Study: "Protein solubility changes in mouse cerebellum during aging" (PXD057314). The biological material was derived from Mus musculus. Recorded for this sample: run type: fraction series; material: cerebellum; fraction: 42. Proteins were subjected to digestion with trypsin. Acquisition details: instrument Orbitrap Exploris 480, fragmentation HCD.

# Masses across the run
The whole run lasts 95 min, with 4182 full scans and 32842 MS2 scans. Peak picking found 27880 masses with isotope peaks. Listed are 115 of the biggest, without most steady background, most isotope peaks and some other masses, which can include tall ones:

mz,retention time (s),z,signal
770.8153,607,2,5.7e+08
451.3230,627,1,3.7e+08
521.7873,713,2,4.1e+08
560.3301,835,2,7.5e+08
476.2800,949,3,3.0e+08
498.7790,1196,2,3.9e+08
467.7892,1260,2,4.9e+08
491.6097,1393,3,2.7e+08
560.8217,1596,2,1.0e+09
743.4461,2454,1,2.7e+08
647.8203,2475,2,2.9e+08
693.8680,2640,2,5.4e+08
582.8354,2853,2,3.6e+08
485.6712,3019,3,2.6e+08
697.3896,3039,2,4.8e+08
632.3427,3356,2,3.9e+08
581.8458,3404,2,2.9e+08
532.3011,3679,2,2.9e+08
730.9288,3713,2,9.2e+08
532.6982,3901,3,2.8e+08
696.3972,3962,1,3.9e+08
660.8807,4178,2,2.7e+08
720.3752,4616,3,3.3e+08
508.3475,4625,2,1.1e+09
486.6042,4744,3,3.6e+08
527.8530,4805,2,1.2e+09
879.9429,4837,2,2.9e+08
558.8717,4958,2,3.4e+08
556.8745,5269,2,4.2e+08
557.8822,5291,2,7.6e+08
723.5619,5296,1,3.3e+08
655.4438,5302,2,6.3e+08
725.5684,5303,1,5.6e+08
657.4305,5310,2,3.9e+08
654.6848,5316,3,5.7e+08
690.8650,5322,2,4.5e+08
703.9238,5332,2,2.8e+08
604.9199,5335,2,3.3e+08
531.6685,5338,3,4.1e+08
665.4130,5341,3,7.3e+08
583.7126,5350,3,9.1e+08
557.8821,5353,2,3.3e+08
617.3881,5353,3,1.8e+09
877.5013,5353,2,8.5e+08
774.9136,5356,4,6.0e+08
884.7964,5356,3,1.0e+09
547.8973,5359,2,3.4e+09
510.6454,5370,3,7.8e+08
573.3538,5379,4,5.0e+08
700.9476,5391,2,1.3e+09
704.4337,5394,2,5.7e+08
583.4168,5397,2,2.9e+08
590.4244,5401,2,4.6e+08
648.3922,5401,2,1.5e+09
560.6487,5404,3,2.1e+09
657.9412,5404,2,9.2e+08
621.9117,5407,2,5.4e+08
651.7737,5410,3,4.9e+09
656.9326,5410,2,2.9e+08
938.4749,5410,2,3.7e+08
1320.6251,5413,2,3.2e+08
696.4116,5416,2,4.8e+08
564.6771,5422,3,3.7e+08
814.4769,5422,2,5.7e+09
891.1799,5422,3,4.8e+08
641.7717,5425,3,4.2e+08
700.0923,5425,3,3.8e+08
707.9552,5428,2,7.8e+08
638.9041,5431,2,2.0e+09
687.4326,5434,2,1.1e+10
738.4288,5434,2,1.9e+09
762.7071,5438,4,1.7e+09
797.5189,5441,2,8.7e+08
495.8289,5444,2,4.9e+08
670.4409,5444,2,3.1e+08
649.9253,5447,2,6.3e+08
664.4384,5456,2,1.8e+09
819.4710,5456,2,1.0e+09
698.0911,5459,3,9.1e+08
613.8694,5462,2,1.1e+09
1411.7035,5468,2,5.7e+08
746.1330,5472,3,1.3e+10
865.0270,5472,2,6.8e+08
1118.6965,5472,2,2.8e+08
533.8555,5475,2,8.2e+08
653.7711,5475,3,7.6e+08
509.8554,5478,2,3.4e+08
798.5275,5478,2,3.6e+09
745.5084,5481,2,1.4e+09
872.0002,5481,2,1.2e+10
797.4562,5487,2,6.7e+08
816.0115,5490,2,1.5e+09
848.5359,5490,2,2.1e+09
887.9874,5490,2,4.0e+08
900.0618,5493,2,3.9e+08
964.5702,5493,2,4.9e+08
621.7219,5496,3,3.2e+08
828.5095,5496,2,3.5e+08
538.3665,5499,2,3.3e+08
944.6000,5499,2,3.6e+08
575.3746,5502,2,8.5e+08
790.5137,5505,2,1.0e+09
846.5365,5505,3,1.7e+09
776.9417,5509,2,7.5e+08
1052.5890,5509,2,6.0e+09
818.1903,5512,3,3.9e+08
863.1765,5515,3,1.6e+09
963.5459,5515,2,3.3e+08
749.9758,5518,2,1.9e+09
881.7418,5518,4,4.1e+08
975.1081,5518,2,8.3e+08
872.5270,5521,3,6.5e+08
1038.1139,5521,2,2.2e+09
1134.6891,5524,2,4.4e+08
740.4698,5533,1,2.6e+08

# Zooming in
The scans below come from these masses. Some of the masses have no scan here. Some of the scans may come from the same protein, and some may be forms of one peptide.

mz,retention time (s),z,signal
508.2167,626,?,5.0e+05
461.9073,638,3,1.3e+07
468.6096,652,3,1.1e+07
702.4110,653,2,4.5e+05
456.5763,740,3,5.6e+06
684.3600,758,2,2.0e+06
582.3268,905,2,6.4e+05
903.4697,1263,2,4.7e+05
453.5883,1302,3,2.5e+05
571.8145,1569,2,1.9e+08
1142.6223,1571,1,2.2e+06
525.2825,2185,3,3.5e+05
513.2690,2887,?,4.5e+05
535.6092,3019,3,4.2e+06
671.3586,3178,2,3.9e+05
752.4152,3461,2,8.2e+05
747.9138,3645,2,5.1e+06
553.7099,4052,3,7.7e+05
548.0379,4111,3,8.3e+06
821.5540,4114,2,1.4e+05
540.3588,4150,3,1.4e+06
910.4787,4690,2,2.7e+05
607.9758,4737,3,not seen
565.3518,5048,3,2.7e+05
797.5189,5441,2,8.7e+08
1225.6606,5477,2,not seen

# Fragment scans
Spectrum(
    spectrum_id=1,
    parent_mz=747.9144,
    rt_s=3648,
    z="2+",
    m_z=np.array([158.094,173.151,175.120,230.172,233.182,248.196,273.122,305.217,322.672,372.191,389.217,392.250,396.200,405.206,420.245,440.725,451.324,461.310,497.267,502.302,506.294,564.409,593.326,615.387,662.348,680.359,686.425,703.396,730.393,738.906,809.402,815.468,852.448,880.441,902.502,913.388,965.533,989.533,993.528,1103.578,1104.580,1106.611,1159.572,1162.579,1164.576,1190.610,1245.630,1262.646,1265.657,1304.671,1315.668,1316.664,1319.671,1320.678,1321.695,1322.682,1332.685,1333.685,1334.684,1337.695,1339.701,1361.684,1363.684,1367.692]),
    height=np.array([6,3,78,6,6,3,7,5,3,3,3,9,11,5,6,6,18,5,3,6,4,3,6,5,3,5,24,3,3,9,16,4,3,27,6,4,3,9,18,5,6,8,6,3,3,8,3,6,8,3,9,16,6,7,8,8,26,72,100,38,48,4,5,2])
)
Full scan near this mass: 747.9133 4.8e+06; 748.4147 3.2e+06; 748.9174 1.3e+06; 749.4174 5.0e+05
Matched peaks: 175.120: y1; 389.217: y3; 502.302: y4; 615.387: y5; 686.425: y6; 815.468: y7; 902.502: y8; 989.533: y9; 1103.578: y10; 392.250: b1; 506.294: b2; 593.326: b3; 680.359: b4; 809.402: b5; 880.441: b6; 993.528: b7; 1106.611: b8; 158.094: y1-NH3; 273.122: y2-NH3; 372.191: y3-NH3; 662.348: b4-H2O; 852.448: a6; 965.533: a7; 738.906: prec-H2O 2+; 305.217: whole tag; 1104.580: y10 isotope
Leading candidate: (tmtpro)-SNSSEALLVDR [99%]

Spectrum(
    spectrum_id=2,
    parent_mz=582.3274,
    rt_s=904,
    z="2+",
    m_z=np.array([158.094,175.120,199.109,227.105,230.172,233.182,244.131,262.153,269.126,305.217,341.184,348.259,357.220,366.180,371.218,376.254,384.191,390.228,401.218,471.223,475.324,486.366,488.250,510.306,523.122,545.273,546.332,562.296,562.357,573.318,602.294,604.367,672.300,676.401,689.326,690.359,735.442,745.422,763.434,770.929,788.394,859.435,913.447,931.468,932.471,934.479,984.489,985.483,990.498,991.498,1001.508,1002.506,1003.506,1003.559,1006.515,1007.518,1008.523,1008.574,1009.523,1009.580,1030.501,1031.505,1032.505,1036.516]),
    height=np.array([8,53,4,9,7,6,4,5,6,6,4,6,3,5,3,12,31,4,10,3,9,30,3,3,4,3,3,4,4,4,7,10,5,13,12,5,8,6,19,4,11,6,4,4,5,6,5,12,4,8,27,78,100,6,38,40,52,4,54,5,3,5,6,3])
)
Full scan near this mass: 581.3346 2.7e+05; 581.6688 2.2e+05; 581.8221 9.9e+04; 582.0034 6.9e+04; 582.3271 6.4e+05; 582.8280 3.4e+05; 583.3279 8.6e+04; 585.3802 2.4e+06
Matched peaks: 175.120: y1; 401.218: y3; 488.250: y4; 545.273: y5; 602.294: y6; 689.326: y7; 788.394: y8; 376.254: b1; 475.324: b2; 562.357: b3; 676.401: b5; 763.434: b6; 158.094: y1-NH3; 384.191: y3-NH3; 471.223: y4-NH3; 672.300: y7-NH3; 745.422: b6-H2O; 348.259: a1; 735.442: a6; 573.318: prec-H2O 2+; 244.131: internal VSG; 305.217: whole tag
Leading candidate: (tmtpro)-AVSGGSPER [99%]

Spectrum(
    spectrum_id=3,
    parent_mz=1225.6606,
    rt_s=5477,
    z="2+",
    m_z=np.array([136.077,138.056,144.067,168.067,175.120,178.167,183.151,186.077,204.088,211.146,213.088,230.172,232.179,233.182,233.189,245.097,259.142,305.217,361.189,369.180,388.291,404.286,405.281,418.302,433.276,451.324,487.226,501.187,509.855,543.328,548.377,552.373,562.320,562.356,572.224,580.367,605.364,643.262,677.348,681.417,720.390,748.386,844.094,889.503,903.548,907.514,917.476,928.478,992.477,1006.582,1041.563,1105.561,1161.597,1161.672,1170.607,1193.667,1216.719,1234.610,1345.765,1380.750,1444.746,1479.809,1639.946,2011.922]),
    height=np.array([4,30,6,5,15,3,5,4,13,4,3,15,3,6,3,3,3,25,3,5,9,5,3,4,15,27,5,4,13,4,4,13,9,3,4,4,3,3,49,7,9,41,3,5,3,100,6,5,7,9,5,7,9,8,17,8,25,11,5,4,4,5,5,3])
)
Matched peaks: 451.324: y1; 552.373: y2; 681.417: y3; 907.514: y5; 1006.582: y6; 1216.719: y8; 1345.765: y9; 433.276: b1; 562.320: b2; 677.348: b3; 748.386: b4; 992.477: b6; 1105.561: b7; 1234.610: b8; 1444.746: b10; 889.503: y5-H2O; 928.478: b6-CH4SO; 1041.563: b7-CH4SO; 1170.607: b8-CH4SO; 1380.750: b10-CH4SO; 1479.809: b11-CH4SO; 405.281: a1; 720.390: a4; 1193.667: prec-CH4SO 2+; 183.151: internal PL-CO; 211.146: internal PL; 245.097: internal PM(ox); 487.226: internal PM(ox)IE; 305.217: whole tag
Leading candidate: (tmtpro)-QEDAPM(ox)IEPLVPEETK(tmtpro) [99%]

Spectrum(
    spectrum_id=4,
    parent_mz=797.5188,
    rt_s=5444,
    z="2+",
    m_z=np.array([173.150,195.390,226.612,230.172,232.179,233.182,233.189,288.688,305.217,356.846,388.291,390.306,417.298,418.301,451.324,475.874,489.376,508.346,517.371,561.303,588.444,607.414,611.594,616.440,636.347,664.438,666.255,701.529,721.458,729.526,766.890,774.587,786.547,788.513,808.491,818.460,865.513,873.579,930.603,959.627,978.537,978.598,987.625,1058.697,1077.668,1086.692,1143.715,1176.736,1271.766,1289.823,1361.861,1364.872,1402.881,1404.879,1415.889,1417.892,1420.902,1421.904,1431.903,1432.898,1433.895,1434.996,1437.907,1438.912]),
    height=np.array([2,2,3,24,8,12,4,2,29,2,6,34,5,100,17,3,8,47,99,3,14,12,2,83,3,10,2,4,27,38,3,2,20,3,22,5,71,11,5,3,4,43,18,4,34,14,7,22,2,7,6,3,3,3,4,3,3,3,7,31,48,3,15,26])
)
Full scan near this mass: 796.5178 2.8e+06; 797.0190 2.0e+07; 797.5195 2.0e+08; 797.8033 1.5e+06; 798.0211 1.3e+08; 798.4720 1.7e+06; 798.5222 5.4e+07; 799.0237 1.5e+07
Matched peaks: 451.324: y1; 508.346: y2; 607.414: y3; 664.438: y4; 721.458: y5; 808.491: y6; 865.513: y7; 978.598: y8; 1077.668: y9; 1176.736: y10; 418.301: b1; 517.371: b2; 616.440: b3; 729.526: b4; 786.547: b5; 873.579: b6; 930.603: b7; 987.625: b8; 1086.692: b9; 1143.715: b10; 390.306: a1; 489.376: a2; 588.444: a3; 701.529: a4; 959.627: a8; 1058.697: a9; 788.513: prec-H2O 2+; 305.217: whole tag
Leading candidate: (tmtpro)-LVVLGSGGVGK(tmtpro) [60%]; alternatively (tmtpro)-LVVIGSGGVGK(tmtpro) [40%]

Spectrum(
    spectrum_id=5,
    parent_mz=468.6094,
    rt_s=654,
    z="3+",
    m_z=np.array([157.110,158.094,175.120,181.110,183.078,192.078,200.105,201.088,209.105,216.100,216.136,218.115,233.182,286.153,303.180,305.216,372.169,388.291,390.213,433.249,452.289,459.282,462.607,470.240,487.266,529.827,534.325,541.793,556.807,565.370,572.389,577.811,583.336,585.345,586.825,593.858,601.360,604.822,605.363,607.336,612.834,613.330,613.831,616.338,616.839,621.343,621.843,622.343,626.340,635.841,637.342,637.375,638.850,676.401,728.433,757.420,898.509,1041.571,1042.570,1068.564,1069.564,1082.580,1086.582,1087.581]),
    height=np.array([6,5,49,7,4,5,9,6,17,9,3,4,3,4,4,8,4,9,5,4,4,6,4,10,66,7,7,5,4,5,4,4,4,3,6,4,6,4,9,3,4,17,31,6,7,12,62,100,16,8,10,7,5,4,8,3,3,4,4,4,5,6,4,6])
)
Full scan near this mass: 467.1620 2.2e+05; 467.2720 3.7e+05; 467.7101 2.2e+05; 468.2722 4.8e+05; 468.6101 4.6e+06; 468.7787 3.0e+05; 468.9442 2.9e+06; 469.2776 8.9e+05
Matched peaks: 175.120: y1; 303.180: y2; 390.213: y3; 487.266: y4; 201.088: b2; 459.282: b5 2+; 157.110: y1-H2O; 158.094: y1-NH3; 286.153: y2-NH3; 470.240: y4-NH3; 626.340: y5-NH3; 529.827: y6-NH3 2+; 593.858: y7-NH3 2+; 637.375: y8-NH3 2+; 183.078: b2-H2O; 462.607: prec-H2O 3+; 305.216: whole tag
Leading candidate: (ac)-ASQK(tmtpro)RPSQR [99%]

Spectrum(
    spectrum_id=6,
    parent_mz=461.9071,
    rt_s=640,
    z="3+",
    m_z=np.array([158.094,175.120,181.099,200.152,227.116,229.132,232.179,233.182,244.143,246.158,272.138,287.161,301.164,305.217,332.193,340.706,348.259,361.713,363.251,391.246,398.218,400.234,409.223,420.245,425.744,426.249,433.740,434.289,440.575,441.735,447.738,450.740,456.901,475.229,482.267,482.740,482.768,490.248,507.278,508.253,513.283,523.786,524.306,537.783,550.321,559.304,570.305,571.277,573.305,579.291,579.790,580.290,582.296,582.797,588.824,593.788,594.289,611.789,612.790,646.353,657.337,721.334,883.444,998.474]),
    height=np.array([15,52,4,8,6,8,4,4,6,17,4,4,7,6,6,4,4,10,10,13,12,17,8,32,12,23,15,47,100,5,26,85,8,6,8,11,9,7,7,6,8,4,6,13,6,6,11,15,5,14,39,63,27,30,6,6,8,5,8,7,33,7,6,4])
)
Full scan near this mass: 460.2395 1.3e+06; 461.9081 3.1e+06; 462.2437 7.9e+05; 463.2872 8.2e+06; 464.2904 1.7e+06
Matched peaks: 175.120: y1; 246.158: y2; 490.248: y4; 721.334: y7; 482.740: y9 2+; 420.245: b1; 507.278: b2; 332.193: b3 2+; 447.738: b6 2+; 158.094: y1-NH3; 229.132: y2-NH3; 426.249: y4-CH4SO; 513.283: y5-CH4SO; 570.305: y6-CH4SO; 657.337: y7-CH4SO; 450.740: y9-CH4SO 2+; 646.353: b3-NH3; 440.575: prec-CH4SO 3+; 305.217: whole tag
Leading candidate: (tmtpro)-DSRSGSPM(ox)AR [99%]

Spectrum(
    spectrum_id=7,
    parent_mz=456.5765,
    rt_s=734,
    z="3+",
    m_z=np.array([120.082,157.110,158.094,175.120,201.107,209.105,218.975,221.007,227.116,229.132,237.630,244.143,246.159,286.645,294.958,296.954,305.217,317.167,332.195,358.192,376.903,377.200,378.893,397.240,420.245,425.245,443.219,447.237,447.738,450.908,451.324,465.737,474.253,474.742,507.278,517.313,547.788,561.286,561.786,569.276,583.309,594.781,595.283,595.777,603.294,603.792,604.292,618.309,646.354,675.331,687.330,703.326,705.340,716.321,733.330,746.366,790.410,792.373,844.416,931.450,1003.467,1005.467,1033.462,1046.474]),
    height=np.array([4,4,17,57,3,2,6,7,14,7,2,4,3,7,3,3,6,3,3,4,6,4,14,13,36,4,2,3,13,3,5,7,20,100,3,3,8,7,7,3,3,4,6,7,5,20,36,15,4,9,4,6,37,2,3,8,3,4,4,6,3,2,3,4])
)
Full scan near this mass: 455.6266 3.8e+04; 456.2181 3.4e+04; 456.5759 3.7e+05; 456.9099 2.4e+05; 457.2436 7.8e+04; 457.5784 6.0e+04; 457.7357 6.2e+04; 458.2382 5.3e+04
Compared with scan 6, this peptide measures about 15.99 Da lighter. Recurring here: that scan's b1, b2, b3 2+, b6 2+, y1 and y2. Moved by the same mass, divided by the ion's charge: scan 6's y4 to 474.253, y7 to 705.340, y9 2+ to 474.742.
Matched peaks: 175.120: y1; 246.159: y2; 377.200: y3; 474.253: y4; 237.630: y4 2+; 561.286: y5; 618.309: y6; 705.340: y7; 474.742: y9 2+; 420.245: b1; 507.278: b2; 332.195: b3 2+; 447.738: b6 2+; 561.786: b8 2+; 157.110: y1-H2O; 158.094: y1-NH3; 229.132: y2-NH3; 687.330: y7-H2O; 844.416: y8-NH3; 931.450: y9-NH3; 465.737: y9-H2O 2+; 646.354: b3-NH3; 790.410: b5-NH3; 244.143: internal SR; 305.217: whole tag
Leading candidate: (tmtpro)-DSRSGSPMAR [99%]

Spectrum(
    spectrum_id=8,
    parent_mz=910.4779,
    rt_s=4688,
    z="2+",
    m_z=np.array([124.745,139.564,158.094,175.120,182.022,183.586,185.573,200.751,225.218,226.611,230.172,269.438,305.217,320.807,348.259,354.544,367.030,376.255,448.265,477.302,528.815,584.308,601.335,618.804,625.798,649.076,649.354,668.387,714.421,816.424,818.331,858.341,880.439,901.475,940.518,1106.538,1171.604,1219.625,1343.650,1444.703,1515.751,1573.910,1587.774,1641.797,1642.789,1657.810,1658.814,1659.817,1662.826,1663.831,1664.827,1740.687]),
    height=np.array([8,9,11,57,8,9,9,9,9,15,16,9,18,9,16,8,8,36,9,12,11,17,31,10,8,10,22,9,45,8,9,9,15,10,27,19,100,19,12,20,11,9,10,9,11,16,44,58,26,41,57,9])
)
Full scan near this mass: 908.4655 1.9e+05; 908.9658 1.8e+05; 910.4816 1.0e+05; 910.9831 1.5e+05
Matched peaks: 175.120: y1; 601.335: y5; 714.421: y6; 940.518: y8; 1171.604: y11; 1343.650: y13; 1444.703: y14; 376.255: b1; 477.302: b2; 649.354: b4; 880.439: b7; 1106.538: b9; 1219.625: b10; 158.094: y1-NH3; 584.308: y5-NH3; 348.259: a1; 901.475: prec-H2O 2+; 305.217: whole tag
Leading candidate: (tmtpro)-ATGDGSSPELPSLER [99%]

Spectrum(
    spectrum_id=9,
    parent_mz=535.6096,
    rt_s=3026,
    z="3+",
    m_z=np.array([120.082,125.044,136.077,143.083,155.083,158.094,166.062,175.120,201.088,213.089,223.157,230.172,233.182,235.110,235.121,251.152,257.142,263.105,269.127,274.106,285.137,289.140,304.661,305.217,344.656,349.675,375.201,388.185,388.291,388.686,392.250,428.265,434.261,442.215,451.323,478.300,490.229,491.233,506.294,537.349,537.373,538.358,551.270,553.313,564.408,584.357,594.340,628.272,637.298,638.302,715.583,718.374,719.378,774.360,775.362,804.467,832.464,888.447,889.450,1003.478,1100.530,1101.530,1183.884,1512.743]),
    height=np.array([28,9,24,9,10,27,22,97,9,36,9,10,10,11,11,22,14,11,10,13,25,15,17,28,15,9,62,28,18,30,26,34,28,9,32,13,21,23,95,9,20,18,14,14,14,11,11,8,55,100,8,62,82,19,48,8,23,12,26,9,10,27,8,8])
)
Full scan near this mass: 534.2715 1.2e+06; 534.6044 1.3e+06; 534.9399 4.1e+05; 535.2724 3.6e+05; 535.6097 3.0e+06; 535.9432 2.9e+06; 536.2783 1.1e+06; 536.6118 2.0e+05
Matched peaks: 175.120: y1; 375.201: y3; 490.229: y4; 637.298: y5; 774.360: y6; 392.250: b1; 506.294: b2; 718.374: b4; 158.094: y1-NH3; 478.300: a2; 120.082: immonium F; 305.217: whole tag
Leading candidate: (tmtpro)-SNPDLHFDAER [99%]

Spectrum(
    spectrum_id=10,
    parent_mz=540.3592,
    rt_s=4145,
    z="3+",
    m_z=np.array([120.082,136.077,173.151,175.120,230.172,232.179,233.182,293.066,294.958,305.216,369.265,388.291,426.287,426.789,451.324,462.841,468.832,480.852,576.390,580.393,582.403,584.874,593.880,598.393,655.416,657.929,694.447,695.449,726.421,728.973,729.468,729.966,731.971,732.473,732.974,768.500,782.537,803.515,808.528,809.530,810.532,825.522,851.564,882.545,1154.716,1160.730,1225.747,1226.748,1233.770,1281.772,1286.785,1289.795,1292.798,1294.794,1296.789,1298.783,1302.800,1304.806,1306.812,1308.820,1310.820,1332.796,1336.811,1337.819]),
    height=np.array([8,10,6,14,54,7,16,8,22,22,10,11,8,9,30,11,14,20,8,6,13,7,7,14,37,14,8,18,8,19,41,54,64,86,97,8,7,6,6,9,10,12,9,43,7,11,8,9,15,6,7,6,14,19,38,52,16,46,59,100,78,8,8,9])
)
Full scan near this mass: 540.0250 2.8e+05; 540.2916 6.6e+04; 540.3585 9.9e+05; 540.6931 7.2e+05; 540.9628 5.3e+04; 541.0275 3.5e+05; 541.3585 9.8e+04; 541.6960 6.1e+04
Matched peaks: 451.324: y1; 598.393: y2; 655.416: y3; 768.500: y4; 825.522: y5; 882.545: y6; 369.265: b1 2+; 851.564: b3; 426.287: b3 2+; 584.874: b6 2+; 120.082: immonium F; 305.216: whole tag; 426.789: b3 2+ isotope
Leading candidate: (tmtpro)-K(tmtpro)GGIGFK(tmtpro) [90%]

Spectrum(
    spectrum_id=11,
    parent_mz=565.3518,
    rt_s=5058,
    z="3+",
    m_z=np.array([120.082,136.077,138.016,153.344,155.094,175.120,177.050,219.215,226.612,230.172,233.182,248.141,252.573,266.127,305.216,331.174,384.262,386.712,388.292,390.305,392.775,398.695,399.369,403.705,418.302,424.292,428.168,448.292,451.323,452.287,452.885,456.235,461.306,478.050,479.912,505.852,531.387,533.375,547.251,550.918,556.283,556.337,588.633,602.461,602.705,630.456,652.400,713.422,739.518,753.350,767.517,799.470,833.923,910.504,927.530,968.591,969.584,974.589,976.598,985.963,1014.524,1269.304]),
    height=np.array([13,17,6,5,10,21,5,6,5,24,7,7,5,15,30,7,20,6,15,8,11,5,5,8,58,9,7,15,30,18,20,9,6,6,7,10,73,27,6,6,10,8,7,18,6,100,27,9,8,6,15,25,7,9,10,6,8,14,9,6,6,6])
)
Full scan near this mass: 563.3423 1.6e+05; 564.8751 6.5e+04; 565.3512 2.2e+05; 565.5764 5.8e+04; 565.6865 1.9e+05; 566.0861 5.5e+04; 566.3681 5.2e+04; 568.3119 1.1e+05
Matched peaks: 451.323: y1; 652.400: y3; 799.470: y4; 927.530: y5; 418.302: b1; 531.387: b2; 630.456: b3; 767.517: b4; 384.262: b4 2+; 448.292: b5 2+; 910.504: y5-NH3; 556.337: b7-H2O 2+; 390.305: a1; 602.461: a3; 739.518: a4; 266.127: internal HQ; 120.082: immonium F; 305.216: whole tag
Leading candidate: (tmtpro)-LLVHQFSNK(tmtpro) [99%]

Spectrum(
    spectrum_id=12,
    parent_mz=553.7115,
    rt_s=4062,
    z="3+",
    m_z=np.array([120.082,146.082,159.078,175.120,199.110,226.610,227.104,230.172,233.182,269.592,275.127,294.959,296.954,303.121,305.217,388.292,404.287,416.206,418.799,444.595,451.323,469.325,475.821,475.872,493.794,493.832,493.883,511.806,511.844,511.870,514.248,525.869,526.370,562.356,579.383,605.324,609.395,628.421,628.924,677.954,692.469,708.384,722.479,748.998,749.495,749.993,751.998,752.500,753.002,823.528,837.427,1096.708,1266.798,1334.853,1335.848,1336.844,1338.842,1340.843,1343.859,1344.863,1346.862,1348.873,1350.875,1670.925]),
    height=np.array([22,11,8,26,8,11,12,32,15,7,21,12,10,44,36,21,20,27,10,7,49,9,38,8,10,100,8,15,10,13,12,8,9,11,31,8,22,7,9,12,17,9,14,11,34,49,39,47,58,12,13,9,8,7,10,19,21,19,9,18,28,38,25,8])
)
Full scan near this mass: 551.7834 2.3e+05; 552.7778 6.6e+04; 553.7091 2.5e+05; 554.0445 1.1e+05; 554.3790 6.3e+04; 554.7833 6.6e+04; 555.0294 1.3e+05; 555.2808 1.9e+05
Matched peaks: 451.323: y1; 609.395: y3; 722.479: y4; 823.528: y5; 628.421: y6 2+; 404.287: b1; 418.799: b2 2+; 469.325: b3 2+; 525.869: b4 2+; 305.217: whole tag; 526.370: b4 2+ isotope; 628.924: y6 2+ isotope
Leading candidate: (tmtpro)-VK(tmtpro)TLTGK(tmtpro) [90%]

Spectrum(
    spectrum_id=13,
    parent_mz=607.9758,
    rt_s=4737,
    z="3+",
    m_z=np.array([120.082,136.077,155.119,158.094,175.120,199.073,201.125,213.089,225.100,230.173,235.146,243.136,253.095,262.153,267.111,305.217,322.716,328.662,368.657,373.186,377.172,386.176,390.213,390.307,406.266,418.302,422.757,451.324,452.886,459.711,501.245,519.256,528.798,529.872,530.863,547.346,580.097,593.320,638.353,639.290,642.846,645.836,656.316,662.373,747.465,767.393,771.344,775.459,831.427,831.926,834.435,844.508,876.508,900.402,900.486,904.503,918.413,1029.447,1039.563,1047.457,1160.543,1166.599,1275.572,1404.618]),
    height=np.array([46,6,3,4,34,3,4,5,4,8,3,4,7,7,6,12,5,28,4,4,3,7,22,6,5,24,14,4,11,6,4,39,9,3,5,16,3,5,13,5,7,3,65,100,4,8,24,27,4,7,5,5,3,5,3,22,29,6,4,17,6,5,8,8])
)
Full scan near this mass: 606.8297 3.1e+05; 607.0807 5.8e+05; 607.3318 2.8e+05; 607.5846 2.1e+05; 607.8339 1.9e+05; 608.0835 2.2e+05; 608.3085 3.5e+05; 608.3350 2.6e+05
Matched peaks: 175.120: y1; 262.153: y2; 390.213: y3; 519.256: y4; 656.316: y5; 328.662: y5 2+; 771.344: y6; 386.176: y6 2+; 918.413: y7; 459.711: y7 2+; 1047.457: y8; 1160.543: y9; 1275.572: y10; 1404.618: y11; 418.302: b1; 547.346: b2; 662.373: b3; 775.459: b4; 904.503: b5; 1166.599: b7; 158.094: y1-NH3; 373.186: y3-NH3; 501.245: y4-H2O; 639.290: y5-NH3; 377.172: y6-H2O 2+; 900.402: y7-H2O; 1029.447: y8-H2O; 390.307: a1; 747.465: a4; 876.508: a5; 225.100: internal DH-CO; 243.136: internal LE; 253.095: internal DH; 267.111: internal HE; 120.082: immonium F; 305.217: whole tag
Leading candidate: (tmtpro)-LEDLEFDHEQSR [99%]

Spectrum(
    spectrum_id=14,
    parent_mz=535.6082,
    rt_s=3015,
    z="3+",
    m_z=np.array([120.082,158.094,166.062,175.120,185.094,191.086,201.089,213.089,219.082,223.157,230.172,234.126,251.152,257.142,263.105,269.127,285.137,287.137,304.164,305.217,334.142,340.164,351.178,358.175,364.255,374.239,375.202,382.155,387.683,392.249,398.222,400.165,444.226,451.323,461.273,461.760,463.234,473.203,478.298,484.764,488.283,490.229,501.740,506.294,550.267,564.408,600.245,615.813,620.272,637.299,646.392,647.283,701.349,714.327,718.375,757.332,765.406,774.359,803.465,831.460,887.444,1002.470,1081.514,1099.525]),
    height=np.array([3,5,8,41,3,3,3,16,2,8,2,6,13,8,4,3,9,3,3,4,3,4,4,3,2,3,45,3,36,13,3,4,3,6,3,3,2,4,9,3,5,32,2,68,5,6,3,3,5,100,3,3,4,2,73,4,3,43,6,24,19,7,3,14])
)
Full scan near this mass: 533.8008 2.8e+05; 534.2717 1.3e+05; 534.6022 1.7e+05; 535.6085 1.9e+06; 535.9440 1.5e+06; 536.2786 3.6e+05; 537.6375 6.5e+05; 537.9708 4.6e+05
Same precursor as scan 9 and at about the same time. Shared peaks include that scan's b1, b2, b4, y1, y3, y4, y5 and y6.
Matched peaks: 175.120: y1; 304.164: y2; 375.202: y3; 490.229: y4; 637.299: y5; 774.359: y6; 387.683: y6 2+; 887.444: y7; 444.226: y7 2+; 1002.470: y8; 501.740: y8 2+; 1099.525: y9; 550.267: y9 2+; 392.249: b1; 506.294: b2; 718.375: b4; 831.460: b5; 484.764: b6 2+; 615.813: b8 2+; 158.094: y1-NH3; 287.137: y2-NH3; 358.175: y3-NH3; 473.203: y4-NH3; 620.272: y5-NH3; 757.332: y6-NH3; 1081.514: y9-H2O; 488.283: b2-H2O; 701.349: b4-NH3; 364.255: a1; 478.298: a2; 803.465: a5; 185.094: internal PD-CO; 201.089: internal AE; 213.089: internal PD; 223.157: internal LH-CO; 251.152: internal LH; 257.142: internal HF-CO; 263.105: internal FD; 285.137: internal HF; 334.142: internal FDA; 398.222: internal LHF; 400.165: internal HFD; 463.234: internal PDLH; 120.082: immonium F; 305.217: whole tag
Leading candidate: (tmtpro)-SNPDLHFDAER [99%]

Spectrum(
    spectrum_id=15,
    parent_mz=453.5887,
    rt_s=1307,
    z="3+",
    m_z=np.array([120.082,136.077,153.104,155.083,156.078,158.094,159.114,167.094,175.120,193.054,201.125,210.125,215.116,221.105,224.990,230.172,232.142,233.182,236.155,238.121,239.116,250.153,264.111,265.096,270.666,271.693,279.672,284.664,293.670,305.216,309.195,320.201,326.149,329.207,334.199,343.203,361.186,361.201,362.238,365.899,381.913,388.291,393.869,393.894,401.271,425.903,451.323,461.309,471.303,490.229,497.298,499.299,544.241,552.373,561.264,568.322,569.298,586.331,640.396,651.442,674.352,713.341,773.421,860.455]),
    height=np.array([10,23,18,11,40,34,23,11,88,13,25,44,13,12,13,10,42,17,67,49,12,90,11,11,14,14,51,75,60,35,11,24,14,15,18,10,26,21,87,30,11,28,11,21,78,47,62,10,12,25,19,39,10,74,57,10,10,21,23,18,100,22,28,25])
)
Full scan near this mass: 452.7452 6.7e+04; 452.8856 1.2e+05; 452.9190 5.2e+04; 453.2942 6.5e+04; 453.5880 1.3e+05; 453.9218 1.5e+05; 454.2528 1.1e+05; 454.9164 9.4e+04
Matched peaks: 175.120: y1; 232.142: y2; 361.186: y3; 490.229: y4; 561.264: y5; 674.352: y6; 773.421: y7; 860.455: y8; 362.238: b1; 499.299: b2; 250.153: b2 2+; 586.331: b3; 293.670: b3 2+; 343.203: b4 2+; 158.094: y1-NH3; 215.116: y2-NH3; 544.241: y5-NH3; 568.322: b3-H2O; 284.664: b3-H2O 2+; 334.199: b4-H2O 2+; 471.303: a2; 305.216: whole tag
Leading candidate: (tmtpro)-GHSVLAEEGR [99%]

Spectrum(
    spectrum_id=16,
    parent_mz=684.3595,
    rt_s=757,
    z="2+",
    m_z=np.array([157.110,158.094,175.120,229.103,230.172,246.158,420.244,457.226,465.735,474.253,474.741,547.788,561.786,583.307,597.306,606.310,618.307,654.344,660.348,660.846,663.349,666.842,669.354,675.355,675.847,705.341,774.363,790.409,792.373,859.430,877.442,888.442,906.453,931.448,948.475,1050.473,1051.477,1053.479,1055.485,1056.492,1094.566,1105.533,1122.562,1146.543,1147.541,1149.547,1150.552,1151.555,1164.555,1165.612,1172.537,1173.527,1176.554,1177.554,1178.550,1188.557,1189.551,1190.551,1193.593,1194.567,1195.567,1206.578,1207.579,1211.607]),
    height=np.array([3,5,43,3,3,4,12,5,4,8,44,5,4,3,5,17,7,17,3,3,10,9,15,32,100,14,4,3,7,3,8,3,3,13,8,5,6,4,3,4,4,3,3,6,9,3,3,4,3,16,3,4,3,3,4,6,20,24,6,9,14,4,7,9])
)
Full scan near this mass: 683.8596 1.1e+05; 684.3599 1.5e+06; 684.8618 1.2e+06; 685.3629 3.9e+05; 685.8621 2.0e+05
Same neutral mass as scan 7, in a different charge state and at about the same time. The peaks in common include scan 7's b1, b8 2+, y1, y2, y4, y6, y7 and y9 2+.
Matched peaks: 175.120: y1; 246.158: y2; 474.253: y4; 618.307: y6; 705.341: y7; 948.475: y9; 474.741: y9 2+; 420.244: b1; 1122.562: b8; 561.786: b8 2+; 1193.593: b9; 597.306: b9 2+; 157.110: y1-H2O; 158.094: y1-NH3; 457.226: y4-NH3; 931.448: y9-NH3; 465.735: y9-H2O 2+; 790.409: b5-NH3; 877.442: b6-NH3; 1105.533: b8-NH3; 1094.566: a8; 1165.612: a9; 675.355: prec-H2O 2+; 675.847: prec-NH3 2+; 229.103: internal PM
Leading candidate: (tmtpro)-DSRSGSPMAR [99%]

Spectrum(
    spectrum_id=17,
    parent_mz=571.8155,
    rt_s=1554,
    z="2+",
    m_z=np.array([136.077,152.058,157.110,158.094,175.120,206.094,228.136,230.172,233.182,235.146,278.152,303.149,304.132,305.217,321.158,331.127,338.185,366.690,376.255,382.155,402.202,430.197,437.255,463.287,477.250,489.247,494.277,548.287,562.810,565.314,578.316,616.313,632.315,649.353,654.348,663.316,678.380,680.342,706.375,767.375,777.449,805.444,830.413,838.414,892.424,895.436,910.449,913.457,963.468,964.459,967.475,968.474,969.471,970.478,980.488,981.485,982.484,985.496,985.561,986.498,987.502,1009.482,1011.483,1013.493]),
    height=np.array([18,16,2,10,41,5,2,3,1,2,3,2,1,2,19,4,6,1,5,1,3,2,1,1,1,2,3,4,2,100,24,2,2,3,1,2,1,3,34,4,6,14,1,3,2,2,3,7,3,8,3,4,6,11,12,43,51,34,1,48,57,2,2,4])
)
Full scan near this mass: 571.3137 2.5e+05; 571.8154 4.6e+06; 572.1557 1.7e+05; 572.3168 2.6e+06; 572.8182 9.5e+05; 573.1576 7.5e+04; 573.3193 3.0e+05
Matched peaks: 175.120: y1; 338.185: y2; 437.255: y3; 494.277: y4; 565.314: y5; 680.342: y6; 767.375: y7; 376.255: b1; 463.287: b2; 578.316: b3; 649.353: b4; 706.375: b5; 805.444: b6; 157.110: y1-H2O; 158.094: y1-NH3; 321.158: y2-NH3; 477.250: y4-NH3; 548.287: y5-NH3; 663.316: y6-NH3; 678.380: a5; 777.449: a6; 562.810: prec-H2O 2+; 228.136: internal AGV; 331.127: internal SDAG; 136.077: immonium Y; 305.217: whole tag
Leading candidate: (tmtpro)-ASDAGVYR [99%]

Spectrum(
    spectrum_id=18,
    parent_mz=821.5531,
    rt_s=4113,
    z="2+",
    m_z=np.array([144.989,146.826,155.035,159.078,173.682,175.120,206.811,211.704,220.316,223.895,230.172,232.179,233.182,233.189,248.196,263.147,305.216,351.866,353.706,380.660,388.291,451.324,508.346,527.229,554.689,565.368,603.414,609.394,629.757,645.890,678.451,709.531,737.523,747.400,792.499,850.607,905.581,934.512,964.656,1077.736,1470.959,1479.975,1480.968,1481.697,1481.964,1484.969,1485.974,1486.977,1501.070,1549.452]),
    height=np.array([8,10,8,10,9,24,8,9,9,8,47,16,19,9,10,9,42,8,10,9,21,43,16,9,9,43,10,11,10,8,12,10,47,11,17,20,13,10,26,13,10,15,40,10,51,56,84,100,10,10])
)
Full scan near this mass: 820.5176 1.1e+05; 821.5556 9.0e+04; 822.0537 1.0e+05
Matched peaks: 451.324: y1; 508.346: y2; 565.368: y3; 678.451: y4; 792.499: y5; 905.581: y6; 737.523: b1; 850.607: b2; 964.656: b3; 1077.736: b4; 709.531: a1; 305.216: whole tag
Leading candidate: (tmtpro)-K(tmtpro)LNIGGK(tmtpro) [99%]

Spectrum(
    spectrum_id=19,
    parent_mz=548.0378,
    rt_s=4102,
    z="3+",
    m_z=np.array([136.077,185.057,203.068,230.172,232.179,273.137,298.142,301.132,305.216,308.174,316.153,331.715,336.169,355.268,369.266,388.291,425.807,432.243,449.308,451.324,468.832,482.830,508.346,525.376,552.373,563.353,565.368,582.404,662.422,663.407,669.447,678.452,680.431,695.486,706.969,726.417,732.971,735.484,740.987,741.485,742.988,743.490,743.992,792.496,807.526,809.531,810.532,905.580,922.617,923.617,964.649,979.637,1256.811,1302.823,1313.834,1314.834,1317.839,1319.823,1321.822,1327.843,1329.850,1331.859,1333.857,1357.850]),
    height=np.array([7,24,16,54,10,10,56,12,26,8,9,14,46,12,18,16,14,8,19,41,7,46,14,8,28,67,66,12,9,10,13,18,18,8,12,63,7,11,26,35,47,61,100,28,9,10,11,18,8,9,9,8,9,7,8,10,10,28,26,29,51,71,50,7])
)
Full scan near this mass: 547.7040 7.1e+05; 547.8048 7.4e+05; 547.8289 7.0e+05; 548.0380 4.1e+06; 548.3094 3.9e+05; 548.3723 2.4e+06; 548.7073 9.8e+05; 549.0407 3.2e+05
Same neutral mass as scan 18, at another charge and at about the same time. Shared peaks include scan 18's b3, y1, y2, y3, y4, y5 and y6.
Matched peaks: 451.324: y1; 508.346: y2; 565.368: y3; 678.452: y4; 792.496: y5; 905.580: y6; 369.266: b1 2+; 425.807: b2 2+; 964.649: b3; 482.830: b3 2+; 305.216: whole tag
Leading candidate: (tmtpro)-K(tmtpro)LNIGGK(tmtpro) [99%]

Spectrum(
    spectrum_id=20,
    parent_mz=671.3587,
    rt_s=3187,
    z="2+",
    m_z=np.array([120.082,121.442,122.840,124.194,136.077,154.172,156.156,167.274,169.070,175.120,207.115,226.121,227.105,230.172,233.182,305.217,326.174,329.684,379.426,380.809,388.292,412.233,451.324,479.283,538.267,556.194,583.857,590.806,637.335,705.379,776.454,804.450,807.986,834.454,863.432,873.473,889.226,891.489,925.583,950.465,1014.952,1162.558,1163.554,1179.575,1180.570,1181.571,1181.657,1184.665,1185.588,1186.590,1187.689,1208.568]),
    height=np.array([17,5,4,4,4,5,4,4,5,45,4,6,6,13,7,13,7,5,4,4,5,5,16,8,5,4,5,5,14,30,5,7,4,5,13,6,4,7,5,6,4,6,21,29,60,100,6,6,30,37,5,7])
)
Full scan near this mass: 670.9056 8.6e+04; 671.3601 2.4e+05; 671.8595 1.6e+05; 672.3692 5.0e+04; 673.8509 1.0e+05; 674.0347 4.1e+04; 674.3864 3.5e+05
Matched peaks: 175.120: y1; 538.267: y4; 637.335: y5; 863.432: y7; 950.465: y8; 479.283: b2; 705.379: b4; 804.450: b5; 891.489: b6; 873.473: b6-H2O; 776.454: a5; 326.174: internal PEV; 120.082: immonium F; 305.217: whole tag
Leading candidate: (tmtpro)-SSPEVSFER [99%]

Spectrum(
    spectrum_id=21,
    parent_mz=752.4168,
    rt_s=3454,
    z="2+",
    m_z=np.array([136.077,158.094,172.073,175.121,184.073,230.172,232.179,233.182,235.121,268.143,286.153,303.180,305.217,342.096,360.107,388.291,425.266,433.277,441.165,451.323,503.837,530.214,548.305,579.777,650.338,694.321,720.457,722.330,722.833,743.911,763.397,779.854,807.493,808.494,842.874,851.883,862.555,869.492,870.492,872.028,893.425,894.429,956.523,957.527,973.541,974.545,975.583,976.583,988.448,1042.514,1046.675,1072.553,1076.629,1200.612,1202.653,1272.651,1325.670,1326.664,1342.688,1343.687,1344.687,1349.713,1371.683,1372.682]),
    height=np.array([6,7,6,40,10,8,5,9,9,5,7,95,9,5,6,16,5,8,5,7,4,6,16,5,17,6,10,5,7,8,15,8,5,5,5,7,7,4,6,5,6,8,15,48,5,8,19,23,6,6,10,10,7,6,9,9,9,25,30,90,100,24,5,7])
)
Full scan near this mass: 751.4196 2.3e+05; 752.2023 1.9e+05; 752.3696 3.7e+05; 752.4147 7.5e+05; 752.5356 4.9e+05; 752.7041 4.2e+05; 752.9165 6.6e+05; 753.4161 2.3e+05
Matched peaks: 175.121: y1; 303.180: y3; 869.492: y9; 956.523: y10; 433.277: b1; 548.305: b2; 763.397: b5; 973.541: b7; 158.094: y1-NH3; 286.153: y3-NH3; 305.217: whole tag
Leading candidate: (tmtpro)-QDSAGPILDGAR [99%]

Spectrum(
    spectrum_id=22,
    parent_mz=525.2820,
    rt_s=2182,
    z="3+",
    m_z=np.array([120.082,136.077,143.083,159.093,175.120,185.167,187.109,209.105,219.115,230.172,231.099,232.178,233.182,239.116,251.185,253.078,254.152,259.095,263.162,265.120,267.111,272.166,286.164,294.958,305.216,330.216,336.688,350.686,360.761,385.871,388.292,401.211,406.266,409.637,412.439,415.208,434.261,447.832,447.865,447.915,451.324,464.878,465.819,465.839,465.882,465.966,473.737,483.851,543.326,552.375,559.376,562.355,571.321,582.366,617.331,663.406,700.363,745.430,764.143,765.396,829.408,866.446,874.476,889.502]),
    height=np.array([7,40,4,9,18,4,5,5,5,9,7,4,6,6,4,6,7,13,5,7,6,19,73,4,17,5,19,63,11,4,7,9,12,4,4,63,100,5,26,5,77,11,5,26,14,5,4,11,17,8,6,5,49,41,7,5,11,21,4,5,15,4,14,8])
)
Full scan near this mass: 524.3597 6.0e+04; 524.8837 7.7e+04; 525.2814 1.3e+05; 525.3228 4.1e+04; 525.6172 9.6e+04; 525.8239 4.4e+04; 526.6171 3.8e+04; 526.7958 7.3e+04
Matched peaks: 451.324: y1; 582.366: y2; 745.430: y3; 874.476: y4; 434.261: b1; 571.321: b2; 286.164: b2 2+; 700.363: b3; 350.686: b3 2+; 829.408: b4; 415.208: b4 2+; 406.266: a1; 543.326: a2; 231.099: internal EE-CO; 239.116: internal HE-CO; 259.095: internal EE; 267.111: internal HE; 136.077: immonium Y; 305.216: whole tag
Leading candidate: (tmtpro)-EHEEYMK(tmtpro) [99%]

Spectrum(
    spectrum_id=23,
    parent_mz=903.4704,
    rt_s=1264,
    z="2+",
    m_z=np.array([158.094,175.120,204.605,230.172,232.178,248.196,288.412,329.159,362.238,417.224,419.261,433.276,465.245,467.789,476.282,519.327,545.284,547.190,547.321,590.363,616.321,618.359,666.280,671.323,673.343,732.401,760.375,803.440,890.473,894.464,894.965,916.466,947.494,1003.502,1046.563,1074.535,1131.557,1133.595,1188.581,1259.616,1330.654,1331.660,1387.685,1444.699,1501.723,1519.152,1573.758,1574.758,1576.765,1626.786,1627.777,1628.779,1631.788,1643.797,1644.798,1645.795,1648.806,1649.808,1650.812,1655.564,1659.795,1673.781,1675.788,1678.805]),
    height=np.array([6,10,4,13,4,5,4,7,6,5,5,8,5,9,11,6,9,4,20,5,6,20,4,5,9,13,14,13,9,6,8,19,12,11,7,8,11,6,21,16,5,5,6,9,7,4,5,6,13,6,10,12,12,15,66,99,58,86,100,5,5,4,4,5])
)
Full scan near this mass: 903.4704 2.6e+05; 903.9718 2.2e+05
Matched peaks: 175.120: y1; 417.224: y5; 545.284: y7; 616.321: y8; 673.343: y9; 760.375: y10; 916.466: y12; 1003.502: y13; 1074.535: y14; 1131.557: y15; 1188.581: y16; 1259.616: y17; 1330.654: y18; 1387.685: y19; 1444.699: y20; 362.238: b1; 419.261: b2; 476.282: b3; 547.321: b4; 618.359: b5; 732.401: b7; 803.440: b8; 890.473: b9; 947.494: b10; 1046.563: b11; 1133.595: b12; 158.094: y1-NH3; 329.159: y4-NH3; 519.327: a4; 590.363: a5; 894.464: prec-H2O 2+; 894.965: prec-H2O 2+ isotope; 1331.660: y18 isotope
Leading candidate: (tmtpro)-GGGAAGGASGVSGAGAAGGGR [99%]

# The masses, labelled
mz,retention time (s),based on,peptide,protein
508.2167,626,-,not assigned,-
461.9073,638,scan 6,(tmtpro)-DSRSGSPM(ox)AR,Mbp
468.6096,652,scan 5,(ac)-ASQK(tmtpro)RPSQR,Mbp
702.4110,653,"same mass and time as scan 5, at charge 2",(ac)-ASQK(tmtpro)RPSQR,Mbp
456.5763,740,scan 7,(tmtpro)-DSRSGSPMAR,Mbp
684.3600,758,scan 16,(tmtpro)-DSRSGSPMAR,Mbp
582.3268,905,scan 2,(tmtpro)-AVSGGSPER,Ccdc120
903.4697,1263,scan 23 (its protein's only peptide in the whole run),(tmtpro)-GGGAAGGASGVSGAGAAGGGR,Klhdc10 (rests on one peptide)
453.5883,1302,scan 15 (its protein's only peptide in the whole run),(tmtpro)-GHSVLAEEGR,Erich3 (rests on one peptide)
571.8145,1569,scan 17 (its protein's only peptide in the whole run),(tmtpro)-ASDAGVYR,Vcan (rests on one peptide)
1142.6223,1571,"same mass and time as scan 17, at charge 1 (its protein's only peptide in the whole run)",(tmtpro)-ASDAGVYR,Vcan (rests on one peptide)
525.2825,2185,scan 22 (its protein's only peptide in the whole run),(tmtpro)-EHEEYMK(tmtpro),Pcmtd2 (rests on one peptide)
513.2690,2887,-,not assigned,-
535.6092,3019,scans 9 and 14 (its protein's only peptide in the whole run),(tmtpro)-SNPDLHFDAER,Vwa7 (rests on one peptide)
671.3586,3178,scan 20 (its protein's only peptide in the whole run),(tmtpro)-SSPEVSFER,Zfpm2 (rests on one peptide)
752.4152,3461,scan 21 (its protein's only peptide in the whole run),(tmtpro)-QDSAGPILDGAR,Cgnl1 (rests on one peptide)
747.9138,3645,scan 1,(tmtpro)-SNSSEALLVDR,Ccdc120
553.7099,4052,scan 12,(tmtpro)-VK(tmtpro)TLTGK(tmtpro),Rps27a (or a close relative)
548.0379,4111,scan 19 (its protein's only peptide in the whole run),(tmtpro)-K(tmtpro)LNIGGK(tmtpro),Rab21 (rests on one peptide)
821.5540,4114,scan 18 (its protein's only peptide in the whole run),(tmtpro)-K(tmtpro)LNIGGK(tmtpro),Rab21 (rests on one peptide)
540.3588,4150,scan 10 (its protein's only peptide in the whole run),(tmtpro)-K(tmtpro)GGIGFK(tmtpro),Aatk (rests on one peptide)
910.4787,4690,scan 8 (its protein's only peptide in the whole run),(tmtpro)-ATGDGSSPELPSLER,Znf106 (rests on one peptide)
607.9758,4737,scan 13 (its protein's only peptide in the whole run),(tmtpro)-LEDLEFDHEQSR,Bicd1 (rests on one peptide)
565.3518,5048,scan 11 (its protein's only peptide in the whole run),(tmtpro)-LLVHQFSNK(tmtpro),Nipbl (rests on one peptide)
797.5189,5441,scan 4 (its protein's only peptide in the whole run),(tmtpro)-LVVLGSGGVGK(tmtpro) (I or L uncertain),Rap1b (or a close relative) (rests on one peptide)
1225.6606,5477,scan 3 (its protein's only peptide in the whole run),(tmtpro)-QEDAPM(ox)IEPLVPEETK(tmtpro),Epb41l3 (rests on one peptide)

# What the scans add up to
- Scans 1 and 2: 2 peptides of Coiled-coil domain-containing protein 120 (Ccdc120, A2AEV7). These scans cover residues 248-256 and 355-365 of its 629 residues.
- Scans 5, 6, 7 and 16: 2 peptides of Myelin basic protein (Mbp, P04370). These scans cover residues 135-143 and 240-249 of its 250 residues.